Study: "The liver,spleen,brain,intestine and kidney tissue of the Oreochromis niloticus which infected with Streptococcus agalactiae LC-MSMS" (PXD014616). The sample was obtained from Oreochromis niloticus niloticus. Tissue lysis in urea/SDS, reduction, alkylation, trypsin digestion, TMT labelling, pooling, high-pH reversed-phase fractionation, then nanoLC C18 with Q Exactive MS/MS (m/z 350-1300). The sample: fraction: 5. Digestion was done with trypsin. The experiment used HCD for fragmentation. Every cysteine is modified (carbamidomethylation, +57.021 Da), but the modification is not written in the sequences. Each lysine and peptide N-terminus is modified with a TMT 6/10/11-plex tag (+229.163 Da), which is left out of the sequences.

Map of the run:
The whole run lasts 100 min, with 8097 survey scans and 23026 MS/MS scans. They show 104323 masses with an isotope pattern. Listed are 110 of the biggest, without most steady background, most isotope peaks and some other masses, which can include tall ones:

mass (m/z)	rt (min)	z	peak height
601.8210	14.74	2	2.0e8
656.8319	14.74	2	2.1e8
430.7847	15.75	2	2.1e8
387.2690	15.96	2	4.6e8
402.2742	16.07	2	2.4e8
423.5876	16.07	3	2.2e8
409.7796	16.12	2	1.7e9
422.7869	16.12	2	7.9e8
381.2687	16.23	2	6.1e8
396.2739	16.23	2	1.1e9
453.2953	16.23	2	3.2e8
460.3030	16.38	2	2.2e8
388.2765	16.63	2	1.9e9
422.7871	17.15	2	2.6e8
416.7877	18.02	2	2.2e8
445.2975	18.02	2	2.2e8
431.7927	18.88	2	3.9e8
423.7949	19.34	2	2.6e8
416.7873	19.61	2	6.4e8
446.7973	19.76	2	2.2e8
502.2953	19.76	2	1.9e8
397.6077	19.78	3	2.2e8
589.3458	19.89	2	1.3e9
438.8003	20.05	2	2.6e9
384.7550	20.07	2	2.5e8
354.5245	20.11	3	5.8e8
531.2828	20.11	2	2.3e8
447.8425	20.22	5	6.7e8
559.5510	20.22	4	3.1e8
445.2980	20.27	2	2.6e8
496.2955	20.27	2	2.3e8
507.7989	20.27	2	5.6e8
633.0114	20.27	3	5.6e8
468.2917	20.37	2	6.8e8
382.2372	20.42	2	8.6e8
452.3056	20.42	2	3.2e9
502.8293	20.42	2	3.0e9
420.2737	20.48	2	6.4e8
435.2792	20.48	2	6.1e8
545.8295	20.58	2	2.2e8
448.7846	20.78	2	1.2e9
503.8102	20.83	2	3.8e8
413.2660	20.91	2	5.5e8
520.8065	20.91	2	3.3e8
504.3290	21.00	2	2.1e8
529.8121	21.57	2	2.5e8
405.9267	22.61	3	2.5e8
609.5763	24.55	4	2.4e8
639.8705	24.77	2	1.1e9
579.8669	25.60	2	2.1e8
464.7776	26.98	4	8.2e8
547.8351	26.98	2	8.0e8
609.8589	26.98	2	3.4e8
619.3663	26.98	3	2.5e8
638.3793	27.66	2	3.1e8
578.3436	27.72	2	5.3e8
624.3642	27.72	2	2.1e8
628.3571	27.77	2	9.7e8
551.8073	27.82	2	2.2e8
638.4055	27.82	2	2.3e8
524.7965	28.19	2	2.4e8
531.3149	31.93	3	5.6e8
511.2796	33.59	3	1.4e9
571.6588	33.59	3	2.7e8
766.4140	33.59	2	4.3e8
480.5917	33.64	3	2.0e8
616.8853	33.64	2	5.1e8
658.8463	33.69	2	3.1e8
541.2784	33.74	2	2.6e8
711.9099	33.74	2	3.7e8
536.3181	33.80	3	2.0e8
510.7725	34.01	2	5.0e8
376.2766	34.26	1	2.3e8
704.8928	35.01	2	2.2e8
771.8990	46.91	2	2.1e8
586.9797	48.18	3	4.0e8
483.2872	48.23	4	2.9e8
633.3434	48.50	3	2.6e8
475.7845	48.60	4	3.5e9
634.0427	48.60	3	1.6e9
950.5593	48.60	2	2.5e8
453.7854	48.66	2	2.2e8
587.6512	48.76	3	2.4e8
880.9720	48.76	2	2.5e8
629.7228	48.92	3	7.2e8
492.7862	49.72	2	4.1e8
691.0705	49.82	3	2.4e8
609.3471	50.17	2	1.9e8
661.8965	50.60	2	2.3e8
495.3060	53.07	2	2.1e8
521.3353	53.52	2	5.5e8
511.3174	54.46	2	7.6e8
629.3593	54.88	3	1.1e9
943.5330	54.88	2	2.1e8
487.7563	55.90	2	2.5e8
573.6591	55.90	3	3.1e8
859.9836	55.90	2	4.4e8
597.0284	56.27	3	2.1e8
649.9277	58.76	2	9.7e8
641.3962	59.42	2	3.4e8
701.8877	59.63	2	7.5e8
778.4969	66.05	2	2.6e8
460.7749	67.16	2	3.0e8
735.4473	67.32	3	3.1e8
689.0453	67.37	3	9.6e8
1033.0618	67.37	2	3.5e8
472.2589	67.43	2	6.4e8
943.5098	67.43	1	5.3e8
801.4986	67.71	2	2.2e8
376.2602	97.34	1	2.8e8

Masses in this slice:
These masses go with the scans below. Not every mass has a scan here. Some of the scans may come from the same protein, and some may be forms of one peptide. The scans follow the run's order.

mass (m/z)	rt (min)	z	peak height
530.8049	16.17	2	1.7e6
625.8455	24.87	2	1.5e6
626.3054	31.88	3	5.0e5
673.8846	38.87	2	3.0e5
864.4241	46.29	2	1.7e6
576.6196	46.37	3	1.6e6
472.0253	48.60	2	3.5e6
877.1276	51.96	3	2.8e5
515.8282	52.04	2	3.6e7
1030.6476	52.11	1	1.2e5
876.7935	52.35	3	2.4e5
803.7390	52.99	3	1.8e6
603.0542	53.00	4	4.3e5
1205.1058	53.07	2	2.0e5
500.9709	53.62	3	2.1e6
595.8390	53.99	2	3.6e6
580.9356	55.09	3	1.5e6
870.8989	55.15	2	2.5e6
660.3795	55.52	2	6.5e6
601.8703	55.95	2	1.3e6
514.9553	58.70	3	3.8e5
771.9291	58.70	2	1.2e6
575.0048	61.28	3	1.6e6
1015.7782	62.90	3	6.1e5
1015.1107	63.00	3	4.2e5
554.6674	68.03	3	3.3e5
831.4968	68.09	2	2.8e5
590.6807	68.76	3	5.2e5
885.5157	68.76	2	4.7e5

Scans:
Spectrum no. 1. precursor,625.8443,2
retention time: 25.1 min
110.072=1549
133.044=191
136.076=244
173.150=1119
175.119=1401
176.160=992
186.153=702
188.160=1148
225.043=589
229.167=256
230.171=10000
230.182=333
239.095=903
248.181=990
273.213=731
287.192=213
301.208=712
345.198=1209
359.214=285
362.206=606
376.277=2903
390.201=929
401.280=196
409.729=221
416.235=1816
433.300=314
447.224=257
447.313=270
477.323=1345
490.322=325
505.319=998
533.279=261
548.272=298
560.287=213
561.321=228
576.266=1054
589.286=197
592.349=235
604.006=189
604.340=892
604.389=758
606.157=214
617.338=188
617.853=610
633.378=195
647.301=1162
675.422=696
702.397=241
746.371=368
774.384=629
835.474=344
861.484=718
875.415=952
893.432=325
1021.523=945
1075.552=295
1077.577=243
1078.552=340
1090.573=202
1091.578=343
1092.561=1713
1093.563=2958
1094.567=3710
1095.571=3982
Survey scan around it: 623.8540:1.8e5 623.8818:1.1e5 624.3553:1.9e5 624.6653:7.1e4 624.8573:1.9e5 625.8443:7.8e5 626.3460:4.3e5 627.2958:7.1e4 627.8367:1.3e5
Match: CGEAVEK
Reliability: 99%
Fragment matches: 133.044 imm(C(cam)); 230.171 whole tag; 362.206 a1; 376.277 y1; 390.201 b1; 447.224 b2; 505.319 y2; 548.272 a3; 576.266 b3; 604.389 y3; 617.338 parent-NH3++; 647.301 b4; 675.422 y4; 746.371 b5; 861.484 y6; 875.415 b6

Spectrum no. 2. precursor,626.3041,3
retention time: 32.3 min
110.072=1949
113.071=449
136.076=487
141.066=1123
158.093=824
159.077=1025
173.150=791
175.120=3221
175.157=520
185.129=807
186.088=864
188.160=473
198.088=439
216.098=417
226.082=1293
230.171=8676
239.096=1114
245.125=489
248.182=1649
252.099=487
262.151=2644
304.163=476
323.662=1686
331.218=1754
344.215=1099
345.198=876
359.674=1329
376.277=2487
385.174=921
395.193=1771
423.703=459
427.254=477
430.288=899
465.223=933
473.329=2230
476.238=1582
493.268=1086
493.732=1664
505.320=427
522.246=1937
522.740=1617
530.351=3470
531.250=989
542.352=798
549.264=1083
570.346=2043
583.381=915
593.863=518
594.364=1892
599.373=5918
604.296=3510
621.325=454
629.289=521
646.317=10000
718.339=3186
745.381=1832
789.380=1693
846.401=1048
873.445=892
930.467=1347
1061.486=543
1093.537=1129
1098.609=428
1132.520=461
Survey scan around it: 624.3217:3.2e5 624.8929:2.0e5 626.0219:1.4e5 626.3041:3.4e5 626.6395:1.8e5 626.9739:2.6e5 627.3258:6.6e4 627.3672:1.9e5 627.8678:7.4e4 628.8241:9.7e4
Match: DMQNAGTGGAVPSAESR
Reliability: 99%
Fragment matches: 158.093 y1-NH3; 175.120 y1; 186.088 internal-GGA; 198.088 internal-GTG-H2O; 216.098 internal-GTG; 230.171 whole tag; 245.125 y2-NH3; 262.151 y2; 323.662 y6++; 345.198 b1; 385.174 internal-PSAE; 476.238 b2; 531.250 y5-H2O; 549.264 y5; 604.296 b3; 629.289 y6-NH3; 646.317 y6; 718.339 b4; 745.381 y7; 789.380 b5; 846.401 b6; 873.445 y9; 930.467 y10; 1061.486 b9; 1132.520 b10

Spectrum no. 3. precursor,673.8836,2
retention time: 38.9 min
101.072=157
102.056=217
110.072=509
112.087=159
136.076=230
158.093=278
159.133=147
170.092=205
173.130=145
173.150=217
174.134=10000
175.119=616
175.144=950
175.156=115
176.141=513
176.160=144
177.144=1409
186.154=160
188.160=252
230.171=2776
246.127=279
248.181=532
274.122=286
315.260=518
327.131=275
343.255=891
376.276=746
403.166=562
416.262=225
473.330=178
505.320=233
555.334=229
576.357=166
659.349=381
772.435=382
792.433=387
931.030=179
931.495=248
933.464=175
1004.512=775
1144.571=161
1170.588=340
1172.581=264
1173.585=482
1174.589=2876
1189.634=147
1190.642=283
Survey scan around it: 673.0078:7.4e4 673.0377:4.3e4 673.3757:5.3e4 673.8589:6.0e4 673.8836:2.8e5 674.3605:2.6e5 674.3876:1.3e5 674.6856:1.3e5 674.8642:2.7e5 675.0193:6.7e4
Match: LPDSEAEK
Reliability: 65%
Alternatives: another sequence or form - 35%
Fragment matches: 102.056 imm(E); 230.171 whole tag; 315.260 a1; 343.255 b1; 376.276 y1; 505.320 y2; 555.334 b3; 576.357 y3; 792.433 y5; 1004.512 y7

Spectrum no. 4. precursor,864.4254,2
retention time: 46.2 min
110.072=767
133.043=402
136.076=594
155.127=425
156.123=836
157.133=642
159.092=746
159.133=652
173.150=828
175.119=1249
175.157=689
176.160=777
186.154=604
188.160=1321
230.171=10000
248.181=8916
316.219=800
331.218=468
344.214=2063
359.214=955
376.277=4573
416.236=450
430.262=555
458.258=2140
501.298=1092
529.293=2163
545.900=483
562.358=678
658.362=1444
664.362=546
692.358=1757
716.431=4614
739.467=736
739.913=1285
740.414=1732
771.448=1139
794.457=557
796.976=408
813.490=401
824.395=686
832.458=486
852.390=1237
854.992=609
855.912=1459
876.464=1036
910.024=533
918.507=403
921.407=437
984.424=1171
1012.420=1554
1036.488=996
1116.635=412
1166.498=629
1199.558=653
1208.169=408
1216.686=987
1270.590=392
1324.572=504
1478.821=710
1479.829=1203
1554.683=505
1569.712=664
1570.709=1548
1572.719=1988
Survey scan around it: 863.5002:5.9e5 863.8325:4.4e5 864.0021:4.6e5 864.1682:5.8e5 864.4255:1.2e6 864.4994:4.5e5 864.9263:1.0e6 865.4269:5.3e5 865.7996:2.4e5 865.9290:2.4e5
Match: NNAYCCPGWK
Reliability: 99%
Fragment matches: 133.043 imm(C(cam)); 136.076 imm(Y); 159.092 imm(W); 230.171 whole tag; 316.219 a1; 344.214 b1; 376.277 y1; 430.262 a2; 458.258 b2; 501.298 a3; 529.293 b3; 562.358 y2; 664.362 a4; 692.358 b4; 716.431 y4; 824.395 a5; 852.390 b5; 855.912 parent-NH3++; 876.464 y5; 984.424 a6; 1012.420 b6; 1036.488 y6; 1166.498 b8; 1199.558 y7; 1270.590 y8

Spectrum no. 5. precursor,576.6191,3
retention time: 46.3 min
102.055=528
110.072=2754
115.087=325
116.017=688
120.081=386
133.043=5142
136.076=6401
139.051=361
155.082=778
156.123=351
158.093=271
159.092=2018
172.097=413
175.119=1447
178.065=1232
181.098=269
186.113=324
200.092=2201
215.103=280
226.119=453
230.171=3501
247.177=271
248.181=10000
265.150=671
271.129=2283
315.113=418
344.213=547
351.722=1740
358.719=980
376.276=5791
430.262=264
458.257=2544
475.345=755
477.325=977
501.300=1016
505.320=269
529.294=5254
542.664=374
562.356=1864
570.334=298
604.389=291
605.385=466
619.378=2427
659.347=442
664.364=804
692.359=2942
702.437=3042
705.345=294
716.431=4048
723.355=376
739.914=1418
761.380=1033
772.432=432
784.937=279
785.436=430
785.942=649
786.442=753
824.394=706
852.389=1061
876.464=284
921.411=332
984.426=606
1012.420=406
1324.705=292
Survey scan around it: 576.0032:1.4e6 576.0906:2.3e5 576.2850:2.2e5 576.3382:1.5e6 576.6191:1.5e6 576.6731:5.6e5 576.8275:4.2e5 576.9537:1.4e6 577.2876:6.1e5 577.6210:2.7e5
Same neutral mass as scan 4, in a different charge state and at about the same time. Recurring here: that scan's b3, b4, b5, b6, y1, y2, y4 and y5.
Match: NNAYCCPGWK
Reliability: 99%
Fragment matches: 133.043 imm(C(cam)); 136.076 imm(Y); 155.082 internal-PG; 159.092 imm(W); 230.171 whole tag; 315.113 internal-CPG; 344.213 b1; 358.719 y4++; 376.276 y1; 430.262 a2; 458.257 b2; 501.300 a3; 529.294 b3; 562.356 y2; 619.378 y3; 664.364 a4; 692.359 b4; 716.431 y4; 824.394 a5; 852.389 b5; 876.464 y5; 984.426 a6; 1012.420 b6

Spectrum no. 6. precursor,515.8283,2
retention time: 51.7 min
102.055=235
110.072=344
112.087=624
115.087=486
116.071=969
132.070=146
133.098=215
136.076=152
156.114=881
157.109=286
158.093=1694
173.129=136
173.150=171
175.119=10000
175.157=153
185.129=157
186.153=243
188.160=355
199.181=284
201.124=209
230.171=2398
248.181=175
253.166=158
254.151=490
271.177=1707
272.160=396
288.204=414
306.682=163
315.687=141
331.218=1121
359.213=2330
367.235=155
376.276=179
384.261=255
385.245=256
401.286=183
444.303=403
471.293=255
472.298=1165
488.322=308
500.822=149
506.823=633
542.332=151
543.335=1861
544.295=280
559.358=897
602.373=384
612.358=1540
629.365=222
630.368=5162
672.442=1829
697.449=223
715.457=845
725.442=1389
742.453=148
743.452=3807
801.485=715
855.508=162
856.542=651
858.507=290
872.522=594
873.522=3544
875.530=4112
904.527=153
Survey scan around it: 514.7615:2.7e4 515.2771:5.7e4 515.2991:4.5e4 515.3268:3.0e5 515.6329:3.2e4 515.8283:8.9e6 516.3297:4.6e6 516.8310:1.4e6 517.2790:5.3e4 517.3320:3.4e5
Match: EIASLIR
Reliability: 90%
Alternatives: EIASILR - 5%
The sequence fits with Ile and with Leu.
Fragment matches, taking the likeliest candidate: 102.055 imm(E); 112.087 imm(R-NH3); 157.109 y1-H2O; 158.093 y1-NH3; 173.129 internal-SL-CO; 175.119 y1; 185.129 internal-IA; 201.124 internal-SL; 230.171 whole tag; 254.151 internal-IAS-H2O; 271.177 y2-NH3; 272.160 internal-IAS; 288.204 y2; 331.218 a1; 359.213 b1; 384.261 y3-NH3; 385.245 internal-IASL; 401.286 y3; 444.303 a2; 471.293 y4-NH3; 472.298 b2; 488.322 y4; 506.823 parent-H2O++; 542.332 y5-NH3; 543.335 b3; 559.358 y5; 602.373 a4; 612.358 b4-H2O; 630.368 b4; 672.442 y6; 715.457 a5; 725.442 b5-H2O; 743.452 b5; 856.542 b6

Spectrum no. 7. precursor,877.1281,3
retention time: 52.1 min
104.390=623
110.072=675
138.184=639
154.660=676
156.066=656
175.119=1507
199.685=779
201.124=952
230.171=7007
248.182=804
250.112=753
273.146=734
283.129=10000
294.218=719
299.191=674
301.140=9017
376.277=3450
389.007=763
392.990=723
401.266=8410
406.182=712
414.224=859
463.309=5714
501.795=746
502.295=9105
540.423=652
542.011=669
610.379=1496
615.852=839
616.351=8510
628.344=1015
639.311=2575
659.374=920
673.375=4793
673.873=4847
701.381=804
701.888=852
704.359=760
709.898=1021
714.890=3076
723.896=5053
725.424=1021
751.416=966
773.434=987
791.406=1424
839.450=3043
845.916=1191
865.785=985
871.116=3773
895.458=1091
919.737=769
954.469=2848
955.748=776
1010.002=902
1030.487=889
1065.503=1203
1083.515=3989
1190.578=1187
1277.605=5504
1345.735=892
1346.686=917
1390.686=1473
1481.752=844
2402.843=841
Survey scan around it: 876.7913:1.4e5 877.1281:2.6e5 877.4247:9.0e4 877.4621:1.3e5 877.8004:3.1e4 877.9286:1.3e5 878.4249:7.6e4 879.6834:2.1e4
Match: KVDSDLDNTVEDDNFSK with an M+1 precursor
Reliability: 99%
Fragment matches: 201.124 internal-TV; 230.171 whole tag; 294.218 b1++; 376.277 y1; 401.266 b3++; 463.309 y2; 502.295 b5++; 610.379 y3; 616.351 b7++; 673.375 b8++; 673.873 b8++ isotope; 714.890 b9-H2O++; 723.896 b9++; 773.434 b10++; 839.450 y5; 871.116 parent-NH3+++; 895.458 b12++; 954.469 y6; 1010.002 b14++; 1065.503 y7-H2O; 1083.515 y7; 1345.735 b8

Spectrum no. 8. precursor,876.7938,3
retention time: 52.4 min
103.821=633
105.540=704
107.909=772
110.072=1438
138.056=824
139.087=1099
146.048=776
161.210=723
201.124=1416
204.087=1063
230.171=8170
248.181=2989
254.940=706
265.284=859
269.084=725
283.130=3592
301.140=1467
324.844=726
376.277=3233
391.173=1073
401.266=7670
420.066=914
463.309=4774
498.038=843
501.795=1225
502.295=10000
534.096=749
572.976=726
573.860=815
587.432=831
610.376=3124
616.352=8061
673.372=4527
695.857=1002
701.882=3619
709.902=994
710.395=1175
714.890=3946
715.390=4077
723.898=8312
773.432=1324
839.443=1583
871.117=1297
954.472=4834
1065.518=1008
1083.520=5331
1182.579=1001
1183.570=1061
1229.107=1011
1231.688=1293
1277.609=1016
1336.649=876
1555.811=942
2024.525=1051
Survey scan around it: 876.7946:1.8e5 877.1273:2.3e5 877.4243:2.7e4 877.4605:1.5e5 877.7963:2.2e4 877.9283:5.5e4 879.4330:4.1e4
Match: KVDSDLDNTVEDDNFSK
Reliability: 99%
Fragment matches: 201.124 internal-TV; 230.171 whole tag; 376.277 y1; 401.266 b3++; 463.309 y2; 502.295 b5++; 587.432 b1; 610.376 y3; 616.352 b7++; 673.372 b8++; 714.890 b9-H2O++; 715.390 b9-NH3++; 723.898 b9++; 773.432 b10++; 839.443 y5; 871.117 parent-NH3+++; 954.472 y6; 1065.518 y7-H2O; 1083.520 y7; 1182.579 y8; 1231.688 b7

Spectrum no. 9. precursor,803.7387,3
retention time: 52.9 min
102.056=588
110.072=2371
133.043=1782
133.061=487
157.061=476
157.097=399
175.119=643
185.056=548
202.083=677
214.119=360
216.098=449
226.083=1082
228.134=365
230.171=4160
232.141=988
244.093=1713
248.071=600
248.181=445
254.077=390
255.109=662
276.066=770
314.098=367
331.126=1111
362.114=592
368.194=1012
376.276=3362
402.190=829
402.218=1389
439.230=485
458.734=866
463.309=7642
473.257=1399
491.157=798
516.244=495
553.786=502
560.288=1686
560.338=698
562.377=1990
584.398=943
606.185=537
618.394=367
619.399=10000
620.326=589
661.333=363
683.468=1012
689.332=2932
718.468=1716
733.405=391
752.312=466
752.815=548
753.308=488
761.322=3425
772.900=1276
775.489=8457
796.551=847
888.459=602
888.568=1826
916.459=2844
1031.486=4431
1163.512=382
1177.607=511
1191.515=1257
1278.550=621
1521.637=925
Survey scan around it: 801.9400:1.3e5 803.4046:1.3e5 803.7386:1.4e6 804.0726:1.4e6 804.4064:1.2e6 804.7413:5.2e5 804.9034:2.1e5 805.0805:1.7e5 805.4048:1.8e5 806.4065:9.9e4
Match: GDASENLDCSNEIGVGVSK
Reliability: 99%
Fragment matches: 102.056 imm(E); 133.043 imm(C(cam)); 157.097 internal-GV; 202.083 internal-SN; 214.119 internal-GVG; 216.098 internal-EN-CO; 226.083 internal-EN-H2O; 228.134 internal-NL; 230.171 whole tag; 244.093 internal-EN; 248.071 internal-CS; 276.066 internal-DC; 331.126 internal-SEN; 362.114 internal-CSN; 376.276 y1; 402.218 b2; 463.309 y2; 473.257 b3; 491.157 internal-CSNE; 560.288 b4; 562.377 y3; 619.399 y4; 661.333 a5; 689.332 b5; 718.468 y5; 775.489 y6; 888.459 a7; 888.568 y7; 916.459 b7; 1031.486 b8; 1191.515 b9; 1278.550 b10; 1521.637 b12

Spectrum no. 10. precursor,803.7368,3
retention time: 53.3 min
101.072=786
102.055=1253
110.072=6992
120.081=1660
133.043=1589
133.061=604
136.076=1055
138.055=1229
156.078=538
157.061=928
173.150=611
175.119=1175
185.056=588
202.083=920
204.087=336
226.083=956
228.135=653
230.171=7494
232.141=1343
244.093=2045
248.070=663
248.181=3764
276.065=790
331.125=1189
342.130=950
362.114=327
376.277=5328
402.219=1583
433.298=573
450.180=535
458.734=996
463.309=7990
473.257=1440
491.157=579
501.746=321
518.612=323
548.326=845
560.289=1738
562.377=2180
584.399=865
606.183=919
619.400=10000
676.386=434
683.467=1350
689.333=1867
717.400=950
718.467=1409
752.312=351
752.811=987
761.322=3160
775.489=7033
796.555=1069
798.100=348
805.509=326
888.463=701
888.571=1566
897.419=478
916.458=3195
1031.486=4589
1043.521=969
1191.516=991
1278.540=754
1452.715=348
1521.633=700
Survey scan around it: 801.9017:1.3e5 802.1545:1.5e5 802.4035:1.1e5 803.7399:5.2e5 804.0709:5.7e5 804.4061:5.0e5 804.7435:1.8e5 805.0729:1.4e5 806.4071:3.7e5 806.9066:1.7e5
Same precursor as scan 9 and at about the same time. Shared peaks include scan 9's b12, y1, y2, y3, y4, y5, y6 and y7.
Match: GDASENLDCSNEIGVGVSK
Reliability: 99%
Fragment matches: 102.055 imm(E); 133.043 imm(C(cam)); 202.083 internal-SN; 226.083 internal-EN-H2O; 228.135 internal-NL; 230.171 whole tag; 244.093 internal-EN; 248.070 internal-CS; 276.065 internal-DC; 331.125 internal-SEN; 362.114 internal-CSN; 376.277 y1; 402.219 b2; 463.309 y2; 473.257 b3; 491.157 internal-CSNE; 560.289 b4; 562.377 y3; 619.400 y4; 689.333 b5; 718.467 y5; 775.489 y6; 888.463 a7; 888.571 y7; 916.458 b7; 1031.486 b8; 1191.516 b9; 1278.540 b10; 1521.633 b12

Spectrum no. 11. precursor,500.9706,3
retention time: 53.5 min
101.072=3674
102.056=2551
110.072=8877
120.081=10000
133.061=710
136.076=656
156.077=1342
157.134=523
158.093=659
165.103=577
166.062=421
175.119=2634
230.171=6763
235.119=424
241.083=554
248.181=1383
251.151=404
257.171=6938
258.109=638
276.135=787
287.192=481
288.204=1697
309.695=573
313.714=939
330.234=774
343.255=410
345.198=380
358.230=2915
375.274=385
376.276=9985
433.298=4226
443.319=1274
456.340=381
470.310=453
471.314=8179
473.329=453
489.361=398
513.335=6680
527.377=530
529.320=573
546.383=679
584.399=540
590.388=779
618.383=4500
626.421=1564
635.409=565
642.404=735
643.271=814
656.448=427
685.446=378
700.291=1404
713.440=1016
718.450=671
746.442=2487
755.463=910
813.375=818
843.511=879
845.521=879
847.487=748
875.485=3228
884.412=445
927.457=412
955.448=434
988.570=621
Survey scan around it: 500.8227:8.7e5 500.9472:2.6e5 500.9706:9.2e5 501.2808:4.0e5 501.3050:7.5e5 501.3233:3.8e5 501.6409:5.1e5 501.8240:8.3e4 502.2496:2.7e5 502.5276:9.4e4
Match: GALFQELHK
Reliability: 99%
Fragment matches: 101.072 imm(Q); 102.056 imm(E); 110.072 imm(H); 120.081 imm(F); 230.171 whole tag; 251.151 internal-LH; 257.171 y2++; 258.109 internal-QE; 276.135 internal-FQ; 287.192 b1; 313.714 y3++; 330.234 a2; 358.230 b2; 376.276 y1; 443.319 a3; 471.314 b3; 513.335 y2; 590.388 a4; 618.383 b4; 626.421 y3; 718.450 a5; 746.442 b5; 755.463 y4; 847.487 a6; 875.485 b6; 988.570 b7

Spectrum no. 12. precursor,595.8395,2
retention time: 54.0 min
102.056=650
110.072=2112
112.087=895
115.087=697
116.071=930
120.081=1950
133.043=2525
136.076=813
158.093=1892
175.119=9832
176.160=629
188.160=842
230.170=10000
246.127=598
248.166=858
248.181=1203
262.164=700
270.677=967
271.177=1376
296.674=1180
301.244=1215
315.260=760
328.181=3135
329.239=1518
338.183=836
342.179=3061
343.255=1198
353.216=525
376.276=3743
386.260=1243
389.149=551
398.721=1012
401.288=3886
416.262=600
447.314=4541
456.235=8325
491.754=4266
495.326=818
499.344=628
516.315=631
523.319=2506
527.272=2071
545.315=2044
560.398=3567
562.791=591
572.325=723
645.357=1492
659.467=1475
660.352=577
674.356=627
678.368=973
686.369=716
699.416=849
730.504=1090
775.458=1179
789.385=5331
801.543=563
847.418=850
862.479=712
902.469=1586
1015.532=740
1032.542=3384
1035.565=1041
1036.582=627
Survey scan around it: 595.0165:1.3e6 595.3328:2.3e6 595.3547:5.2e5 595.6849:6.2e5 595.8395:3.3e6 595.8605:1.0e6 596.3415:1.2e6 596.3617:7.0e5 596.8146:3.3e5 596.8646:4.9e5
Match: LSDEDLLR with an M+1 precursor
Reliability: 99%
Fragment matches: 102.056 imm(E); 112.087 imm(R-NH3); 158.093 y1-NH3; 175.119 y1; 230.170 whole tag; 271.177 y2-NH3; 315.260 a1; 343.255 b1; 401.288 y3; 516.315 y4; 545.315 b3; 645.357 y5; 674.356 b4; 789.385 b5; 847.418 y7; 902.469 b6

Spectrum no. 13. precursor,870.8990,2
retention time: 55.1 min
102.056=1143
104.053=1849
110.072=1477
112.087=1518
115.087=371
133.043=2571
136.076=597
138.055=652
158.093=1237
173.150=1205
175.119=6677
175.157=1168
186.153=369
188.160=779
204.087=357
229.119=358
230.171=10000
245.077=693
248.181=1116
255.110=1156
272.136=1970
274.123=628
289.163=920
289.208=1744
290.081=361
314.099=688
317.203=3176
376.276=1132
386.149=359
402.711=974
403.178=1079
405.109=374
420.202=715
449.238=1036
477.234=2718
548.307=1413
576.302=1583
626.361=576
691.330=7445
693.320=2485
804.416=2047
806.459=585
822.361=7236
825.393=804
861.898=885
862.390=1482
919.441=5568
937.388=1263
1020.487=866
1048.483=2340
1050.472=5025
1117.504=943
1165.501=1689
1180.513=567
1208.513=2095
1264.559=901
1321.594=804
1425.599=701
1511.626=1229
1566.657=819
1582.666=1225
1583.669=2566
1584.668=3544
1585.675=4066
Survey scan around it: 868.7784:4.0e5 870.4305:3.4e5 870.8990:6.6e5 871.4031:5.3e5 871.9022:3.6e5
Match: SCVDIDECLMNR
Reliability: 99%
Fragment matches: 102.056 imm(E); 104.053 imm(M); 112.087 imm(R-NH3); 133.043 imm(C(cam)); 158.093 y1-NH3; 175.119 y1; 229.119 internal-DI; 230.171 whole tag; 245.077 internal-DE; 272.136 y2-NH3; 274.123 internal-CL; 289.163 y2; 289.208 a1; 290.081 internal-EC; 317.203 b1; 403.178 y3-NH3; 405.109 internal-DEC; 420.202 y3; 449.238 a2; 477.234 b2; 548.307 a3; 576.302 b3; 691.330 b4; 693.320 y5; 804.416 b5; 822.361 y6; 861.898 parent-H2O++; 862.390 parent-NH3++; 919.441 b6; 937.388 y7; 1020.487 a7; 1048.483 b7; 1050.472 y8; 1165.501 y9; 1180.513 a8; 1208.513 b8; 1264.559 y10; 1321.594 b9

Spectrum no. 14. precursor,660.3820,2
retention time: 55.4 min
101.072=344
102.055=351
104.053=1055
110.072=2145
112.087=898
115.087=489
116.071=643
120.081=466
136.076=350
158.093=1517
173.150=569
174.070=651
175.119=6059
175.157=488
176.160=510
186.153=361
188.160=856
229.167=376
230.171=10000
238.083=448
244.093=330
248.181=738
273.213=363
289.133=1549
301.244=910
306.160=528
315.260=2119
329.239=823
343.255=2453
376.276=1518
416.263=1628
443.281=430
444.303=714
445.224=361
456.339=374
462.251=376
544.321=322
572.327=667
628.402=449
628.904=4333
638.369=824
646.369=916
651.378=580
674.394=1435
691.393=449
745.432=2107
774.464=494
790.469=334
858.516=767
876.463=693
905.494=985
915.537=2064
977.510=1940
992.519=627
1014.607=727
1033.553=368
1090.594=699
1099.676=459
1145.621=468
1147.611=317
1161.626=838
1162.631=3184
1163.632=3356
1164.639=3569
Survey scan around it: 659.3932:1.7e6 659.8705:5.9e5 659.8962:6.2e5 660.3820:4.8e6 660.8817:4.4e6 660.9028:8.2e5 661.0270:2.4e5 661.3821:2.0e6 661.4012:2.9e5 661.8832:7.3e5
Match: LTTEVMQLR
Reliability: 98%
Fragment matches: 101.072 imm(Q); 102.055 imm(E); 104.053 imm(M); 112.087 imm(R-NH3); 158.093 y1-NH3; 175.119 y1; 230.171 whole tag; 315.260 a1; 343.255 b1; 416.263 y3; 444.303 b2; 646.369 y5; 651.378 parent-H2O++; 674.394 b4; 876.463 y7; 977.510 y8
Likely co-fragmented peptide: VNFTVDQIR (2+, m/z 660.88): 443.281 b2; 790.469 b5; 905.494 b6; 992.519 y8; 1033.553 b7

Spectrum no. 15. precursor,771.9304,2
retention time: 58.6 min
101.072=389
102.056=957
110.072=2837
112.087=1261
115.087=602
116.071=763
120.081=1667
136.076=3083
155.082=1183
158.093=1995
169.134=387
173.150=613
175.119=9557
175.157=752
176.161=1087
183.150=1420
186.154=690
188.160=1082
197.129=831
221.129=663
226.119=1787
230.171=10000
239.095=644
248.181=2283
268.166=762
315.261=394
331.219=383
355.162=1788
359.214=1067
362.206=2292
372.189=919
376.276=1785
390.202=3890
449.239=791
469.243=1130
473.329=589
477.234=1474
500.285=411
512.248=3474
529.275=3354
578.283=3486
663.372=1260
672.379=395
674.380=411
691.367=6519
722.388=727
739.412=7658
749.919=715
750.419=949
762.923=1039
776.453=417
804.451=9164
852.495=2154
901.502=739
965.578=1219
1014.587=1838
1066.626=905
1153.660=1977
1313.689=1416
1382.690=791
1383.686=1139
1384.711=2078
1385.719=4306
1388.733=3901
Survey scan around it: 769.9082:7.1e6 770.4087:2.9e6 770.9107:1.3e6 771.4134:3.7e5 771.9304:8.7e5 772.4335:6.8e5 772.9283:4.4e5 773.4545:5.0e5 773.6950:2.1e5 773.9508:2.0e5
Match: CSTLIPIPGAER
Reliability: 99%
Fragment matches: 102.056 imm(E); 112.087 imm(R-NH3); 155.082 internal-PG; 158.093 y1-NH3; 175.119 y1; 226.119 internal-PGA; 230.171 whole tag; 268.166 internal-IPG; 355.162 internal-PGAE; 362.206 a1; 390.202 b1; 449.239 a2; 477.234 b2; 512.248 y5-NH3; 529.275 y5; 578.283 b3; 663.372 a4; 691.367 b4; 722.388 y7-NH3; 739.412 y7; 762.923 parent-H2O++; 776.453 a5; 804.451 b5; 852.495 y8; 901.502 b6; 965.578 y9; 1014.587 b7; 1066.626 y10; 1153.660 y11

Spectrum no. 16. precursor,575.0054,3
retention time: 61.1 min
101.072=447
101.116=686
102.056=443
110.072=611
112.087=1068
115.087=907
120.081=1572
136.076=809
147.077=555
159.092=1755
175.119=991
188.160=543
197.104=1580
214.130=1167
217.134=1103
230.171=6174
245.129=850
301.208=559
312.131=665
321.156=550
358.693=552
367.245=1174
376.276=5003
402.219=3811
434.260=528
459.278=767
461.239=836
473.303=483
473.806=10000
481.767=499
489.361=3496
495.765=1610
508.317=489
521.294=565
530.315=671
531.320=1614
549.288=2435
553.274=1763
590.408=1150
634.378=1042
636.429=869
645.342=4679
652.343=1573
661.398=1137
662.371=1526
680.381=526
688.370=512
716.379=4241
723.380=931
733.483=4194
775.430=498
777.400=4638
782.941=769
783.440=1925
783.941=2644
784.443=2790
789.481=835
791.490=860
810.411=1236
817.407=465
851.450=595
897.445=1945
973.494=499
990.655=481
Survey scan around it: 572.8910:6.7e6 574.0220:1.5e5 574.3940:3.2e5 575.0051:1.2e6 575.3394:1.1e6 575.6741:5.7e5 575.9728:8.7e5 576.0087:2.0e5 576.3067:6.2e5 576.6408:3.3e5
Match: GDFIN(deam)GRPFLK
Reliability: 99%
Fragment matches: 112.087 imm(R-NH3); 120.081 imm(F); 214.130 internal-GR; 217.134 internal-PF-CO; 230.171 whole tag; 245.129 internal-PF; 367.245 y4++; 376.276 y1; 402.219 b2; 473.806 y6++; 489.361 y2; 495.765 b7++; 521.294 a3; 531.320 y7++; 549.288 b3; 634.378 a4; 636.429 y3; 661.398 y9++; 662.371 b4; 733.483 y4; 777.400 b5; 973.494 b7-NH3

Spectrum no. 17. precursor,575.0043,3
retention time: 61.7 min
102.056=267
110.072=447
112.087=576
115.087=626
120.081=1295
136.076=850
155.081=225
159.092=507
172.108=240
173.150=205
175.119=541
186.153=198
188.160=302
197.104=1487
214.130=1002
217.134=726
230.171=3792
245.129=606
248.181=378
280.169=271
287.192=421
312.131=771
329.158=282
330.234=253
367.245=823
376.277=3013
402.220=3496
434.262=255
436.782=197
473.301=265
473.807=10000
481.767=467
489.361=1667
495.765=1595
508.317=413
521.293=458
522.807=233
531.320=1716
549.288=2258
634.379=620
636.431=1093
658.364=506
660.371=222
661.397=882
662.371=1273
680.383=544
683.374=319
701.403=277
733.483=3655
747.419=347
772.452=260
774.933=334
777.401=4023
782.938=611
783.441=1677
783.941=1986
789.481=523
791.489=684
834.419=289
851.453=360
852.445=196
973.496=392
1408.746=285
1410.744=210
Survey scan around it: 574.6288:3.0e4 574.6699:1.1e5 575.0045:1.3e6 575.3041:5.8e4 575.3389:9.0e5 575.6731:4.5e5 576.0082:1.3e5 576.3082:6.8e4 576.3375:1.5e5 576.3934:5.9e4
The same precursor as scan 16. Recurring here: scan 16's y1, y2, y3, y4, y4++, y6++, y7++ and y9++.
Match: GDFIN(deam)GRPFLK
Reliability: 99%
Fragment matches: 112.087 imm(R-NH3); 120.081 imm(F); 214.130 internal-GR; 217.134 internal-PF-CO; 230.171 whole tag; 245.129 internal-PF; 287.192 b1; 329.158 internal-N(deam)GR; 367.245 y4++; 376.277 y1; 402.220 b2; 436.782 y5-NH3++; 473.807 y6++; 489.361 y2; 495.765 b7++; 521.293 a3; 522.807 y7-NH3++; 531.320 y7++; 549.288 b3; 634.379 a4; 636.431 y3; 661.397 y9++; 662.371 b4; 733.483 y4; 777.401 b5; 834.419 b6; 973.496 b7-NH3

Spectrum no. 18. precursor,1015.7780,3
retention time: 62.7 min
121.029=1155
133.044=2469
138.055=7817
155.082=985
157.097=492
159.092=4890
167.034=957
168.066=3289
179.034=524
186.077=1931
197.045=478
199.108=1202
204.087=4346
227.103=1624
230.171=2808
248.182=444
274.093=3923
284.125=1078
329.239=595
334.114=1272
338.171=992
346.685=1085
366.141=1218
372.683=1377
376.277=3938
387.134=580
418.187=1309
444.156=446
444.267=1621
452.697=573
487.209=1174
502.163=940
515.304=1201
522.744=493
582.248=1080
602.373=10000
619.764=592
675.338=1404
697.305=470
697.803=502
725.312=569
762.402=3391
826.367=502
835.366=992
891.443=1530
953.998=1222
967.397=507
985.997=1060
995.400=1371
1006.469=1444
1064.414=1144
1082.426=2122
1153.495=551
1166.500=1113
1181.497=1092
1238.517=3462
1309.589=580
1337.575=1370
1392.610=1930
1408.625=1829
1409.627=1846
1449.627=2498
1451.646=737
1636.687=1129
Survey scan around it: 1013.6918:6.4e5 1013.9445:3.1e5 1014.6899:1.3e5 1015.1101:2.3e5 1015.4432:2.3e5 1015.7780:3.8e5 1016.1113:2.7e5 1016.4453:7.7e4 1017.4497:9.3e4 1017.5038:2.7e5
Match: VDACCCSVGVAWGPECDECPEK with an M+2 precursor
Reliability: 99%
Fragment matches: 133.044 imm(C(cam)); 155.082 internal-GP; 157.097 internal-VG; 159.092 imm(W); 199.108 internal-PE-CO; 227.103 internal-PE; 230.171 whole tag; 284.125 internal-GPE; 329.239 b1; 376.277 y1; 387.134 internal-PEC; 444.156 internal-GPEC; 444.267 b2; 502.163 internal-PECD; 515.304 b3; 602.373 y3; 675.338 b4; 725.312 y10++; 762.402 y4; 835.366 b5; 891.443 y5; 967.397 a6; 995.400 b6; 1006.469 y6; 1064.414 b7-H2O; 1082.426 b7; 1153.495 a8; 1166.500 y7; 1181.497 b8; 1238.517 b9; 1309.589 a10; 1337.575 b10; 1392.610 y9; 1408.625 b11; 1409.627 b11 isotope; 1449.627 y10

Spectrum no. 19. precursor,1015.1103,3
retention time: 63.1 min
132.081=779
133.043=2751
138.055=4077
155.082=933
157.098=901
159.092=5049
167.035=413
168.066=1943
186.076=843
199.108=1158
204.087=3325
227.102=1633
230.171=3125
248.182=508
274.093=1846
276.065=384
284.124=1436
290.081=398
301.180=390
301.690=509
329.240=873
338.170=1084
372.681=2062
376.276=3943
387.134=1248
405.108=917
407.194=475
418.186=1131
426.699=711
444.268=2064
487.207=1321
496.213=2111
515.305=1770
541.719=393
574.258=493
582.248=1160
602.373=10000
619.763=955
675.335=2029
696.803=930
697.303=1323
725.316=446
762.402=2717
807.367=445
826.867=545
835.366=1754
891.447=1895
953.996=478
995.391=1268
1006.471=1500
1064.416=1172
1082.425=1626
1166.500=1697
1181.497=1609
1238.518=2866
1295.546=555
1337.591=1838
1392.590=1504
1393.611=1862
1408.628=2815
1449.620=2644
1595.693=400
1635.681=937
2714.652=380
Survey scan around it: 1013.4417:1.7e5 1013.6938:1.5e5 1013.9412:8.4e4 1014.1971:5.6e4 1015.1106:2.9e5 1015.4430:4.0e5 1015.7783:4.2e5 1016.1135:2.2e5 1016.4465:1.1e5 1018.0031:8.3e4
Match: VDACCCSVGVAWGPECDECPEK
Reliability: 99%
Fragment matches: 133.043 imm(C(cam)); 155.082 internal-GP; 157.098 internal-VG; 159.092 imm(W); 199.108 internal-PE-CO; 227.102 internal-PE; 230.171 whole tag; 276.065 internal-CD; 284.124 internal-GPE; 290.081 internal-EC; 301.690 y3++; 329.240 b1; 376.276 y1; 387.134 internal-PEC; 405.108 internal-ECD; 444.268 b2; 515.305 b3; 602.373 y3; 675.335 b4; 696.803 y9++; 697.303 y9++ isotope; 725.316 y10++; 762.402 y4; 807.367 a5; 835.366 b5; 891.447 y5; 995.391 b6; 1006.471 y6; 1064.416 b7-H2O; 1082.425 b7; 1166.500 y7; 1181.497 b8; 1238.518 b9; 1295.546 y8; 1337.591 b10; 1392.590 y9; 1408.628 b11; 1449.620 y10

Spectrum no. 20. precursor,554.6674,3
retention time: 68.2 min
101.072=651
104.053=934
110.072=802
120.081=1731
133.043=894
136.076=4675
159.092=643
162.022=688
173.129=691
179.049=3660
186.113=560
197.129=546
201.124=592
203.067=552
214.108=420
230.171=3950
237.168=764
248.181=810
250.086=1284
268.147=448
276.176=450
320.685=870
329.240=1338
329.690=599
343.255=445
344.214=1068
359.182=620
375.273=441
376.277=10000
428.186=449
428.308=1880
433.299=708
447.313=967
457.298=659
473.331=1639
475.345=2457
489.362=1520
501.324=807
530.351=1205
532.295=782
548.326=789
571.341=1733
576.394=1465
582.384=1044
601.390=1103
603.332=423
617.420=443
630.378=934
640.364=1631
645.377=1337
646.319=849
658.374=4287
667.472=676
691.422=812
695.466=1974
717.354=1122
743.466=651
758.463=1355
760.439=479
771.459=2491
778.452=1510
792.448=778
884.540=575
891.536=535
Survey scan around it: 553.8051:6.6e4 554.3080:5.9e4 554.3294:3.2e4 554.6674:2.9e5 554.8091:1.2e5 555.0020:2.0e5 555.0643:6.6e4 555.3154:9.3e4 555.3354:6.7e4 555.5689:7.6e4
Match: NLNSILSDTVK
Reliability: 99%
Fragment matches: 230.171 whole tag; 344.214 b1; 376.277 y1; 457.298 b2; 475.345 y2; 571.341 b3; 576.394 y3; 630.378 a4; 640.364 b4-H2O; 658.374 b4; 691.422 y4; 743.466 a5; 760.439 y5-H2O; 771.459 b5; 778.452 y5; 884.540 b6; 891.536 y6

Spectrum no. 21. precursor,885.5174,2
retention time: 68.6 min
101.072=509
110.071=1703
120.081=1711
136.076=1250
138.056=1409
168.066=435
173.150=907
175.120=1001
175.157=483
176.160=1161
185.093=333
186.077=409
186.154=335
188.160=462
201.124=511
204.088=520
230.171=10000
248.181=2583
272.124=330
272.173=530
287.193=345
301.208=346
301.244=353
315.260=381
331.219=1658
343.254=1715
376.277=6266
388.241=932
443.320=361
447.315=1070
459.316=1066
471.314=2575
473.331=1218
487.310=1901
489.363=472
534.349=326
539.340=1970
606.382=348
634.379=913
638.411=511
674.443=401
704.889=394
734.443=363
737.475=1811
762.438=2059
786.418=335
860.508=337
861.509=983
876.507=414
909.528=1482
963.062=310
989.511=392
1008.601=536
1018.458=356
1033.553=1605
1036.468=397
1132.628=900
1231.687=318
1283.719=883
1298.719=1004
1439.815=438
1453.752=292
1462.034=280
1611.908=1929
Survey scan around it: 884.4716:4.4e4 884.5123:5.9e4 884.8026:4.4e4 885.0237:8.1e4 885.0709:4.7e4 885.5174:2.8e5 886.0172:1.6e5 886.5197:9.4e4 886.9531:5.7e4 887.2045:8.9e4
Match: TGVFQVGDVVYK
Reliability: 99%
Fragment matches: 101.072 imm(Q); 120.081 imm(F); 136.076 imm(Y); 230.171 whole tag; 272.124 internal-VGD; 331.219 b1; 376.277 y1; 388.241 b2; 459.316 a3; 487.310 b3; 539.340 y2; 606.382 a4; 634.379 b4; 638.411 y3; 734.443 a5; 737.475 y4; 762.438 b5; 861.509 b6; 876.507 parent-H2O++; 909.528 y6; 1008.601 y7; 1033.553 b8; 1132.628 b9; 1231.687 b10; 1283.719 y9; 1439.815 y11

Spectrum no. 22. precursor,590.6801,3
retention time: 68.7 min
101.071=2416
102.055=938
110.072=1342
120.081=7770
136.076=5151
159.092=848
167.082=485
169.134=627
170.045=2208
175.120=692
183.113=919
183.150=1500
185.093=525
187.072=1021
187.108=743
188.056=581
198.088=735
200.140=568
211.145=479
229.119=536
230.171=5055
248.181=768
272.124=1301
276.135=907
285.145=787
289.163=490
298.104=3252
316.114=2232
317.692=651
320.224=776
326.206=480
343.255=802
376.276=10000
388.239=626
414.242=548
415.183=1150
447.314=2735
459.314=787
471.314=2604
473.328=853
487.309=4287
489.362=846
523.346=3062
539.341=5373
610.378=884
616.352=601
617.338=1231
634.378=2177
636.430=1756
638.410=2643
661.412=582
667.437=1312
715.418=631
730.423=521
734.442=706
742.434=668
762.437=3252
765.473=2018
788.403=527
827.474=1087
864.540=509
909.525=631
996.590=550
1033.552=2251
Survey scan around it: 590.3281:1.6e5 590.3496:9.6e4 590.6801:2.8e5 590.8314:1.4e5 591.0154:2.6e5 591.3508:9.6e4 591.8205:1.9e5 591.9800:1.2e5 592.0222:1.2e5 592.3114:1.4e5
Same neutral mass as scan 21, at another charge and at about the same time. Recurring here: scan 21's b3, b4, b5, b8, y1, y2, y3 and y6.
Match: TGVFQVGDVVYK
Reliability: 99%
Fragment matches: 101.071 imm(Q); 120.081 imm(F); 136.076 imm(Y); 230.171 whole tag; 272.124 internal-VGD; 276.135 internal-FQ; 376.276 y1; 388.239 b2; 459.314 a3; 487.309 b3; 539.341 y2; 634.378 b4; 638.410 y3; 734.442 a5; 762.437 b5; 909.525 y6; 1033.552 b8

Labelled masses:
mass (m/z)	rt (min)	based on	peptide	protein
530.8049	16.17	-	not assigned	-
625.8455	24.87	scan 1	CGEAVEK	DOCK8
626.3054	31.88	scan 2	DMQNAGTGGAVPSAESR	DOCK8
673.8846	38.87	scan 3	LPDSEAEK (uncertain)	SLTM, if the peptide is right
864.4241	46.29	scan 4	NNAYCCPGWK	FBN1
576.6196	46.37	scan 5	NNAYCCPGWK	FBN1
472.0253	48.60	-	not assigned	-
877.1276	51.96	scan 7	KVDSDLDNTVEDDNFSK with an M+1 precursor	SLTM
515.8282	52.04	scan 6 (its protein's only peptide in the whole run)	EIASLIR	CAPG (rests on one peptide)
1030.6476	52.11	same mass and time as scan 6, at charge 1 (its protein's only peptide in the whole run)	EIASLIR	CAPG (rests on one peptide)
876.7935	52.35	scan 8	KVDSDLDNTVEDDNFSK	SLTM
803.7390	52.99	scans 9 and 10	GDASENLDCSNEIGVGVSK	FBN1
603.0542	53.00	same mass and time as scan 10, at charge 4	GDASENLDCSNEIGVGVSK	FBN1
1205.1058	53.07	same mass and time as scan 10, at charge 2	GDASENLDCSNEIGVGVSK	FBN1
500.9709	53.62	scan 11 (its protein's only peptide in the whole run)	GALFQELHK	PRUNE1 (rests on one peptide)
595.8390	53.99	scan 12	LSDEDLLR with an M+1 precursor	DOCK8
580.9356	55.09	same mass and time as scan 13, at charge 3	SCVDIDECLMNR	FBN1
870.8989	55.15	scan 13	SCVDIDECLMNR	FBN1
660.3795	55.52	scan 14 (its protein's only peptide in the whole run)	LTTEVMQLR	hsf2bp (rests on one peptide)
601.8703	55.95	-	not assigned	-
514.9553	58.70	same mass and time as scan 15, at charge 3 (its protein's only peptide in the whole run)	CSTLIPIPGAER	C8A (rests on one peptide)
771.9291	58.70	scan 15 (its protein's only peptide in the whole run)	CSTLIPIPGAER	C8A (rests on one peptide)
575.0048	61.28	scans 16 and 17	GDFIN(deam)GRPFLK	FBN1
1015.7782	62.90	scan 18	VDACCCSVGVAWGPECDECPEK with an M+2 precursor	FBN1
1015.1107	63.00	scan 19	VDACCCSVGVAWGPECDECPEK	FBN1
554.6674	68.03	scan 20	NLNSILSDTVK	DOCK8
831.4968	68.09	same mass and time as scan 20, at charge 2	NLNSILSDTVK	DOCK8
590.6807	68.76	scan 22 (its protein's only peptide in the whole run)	TGVFQVGDVVYK	marc1 (rests on one peptide)
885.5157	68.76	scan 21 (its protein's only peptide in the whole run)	TGVFQVGDVVYK	marc1 (rests on one peptide)

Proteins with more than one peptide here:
- Scans 1, 2, 12 and 20: 4 peptides of Dedicator of cytokinesis 8 (DOCK8, I3KD30). These scans cover residues 428-435, 812-828, 1545-1555 and 1967-1973 of its 2023 residues.
- Scans 4, 5, 9, 10, 13, 16, 17, 18 and 19: 5 peptides of Fibrillin-1 (FBN1, A0A669B268). These scans cover residues 70-79, 741-752, 951-972, 991-1001 and 1516-1534 of its 2831 residues.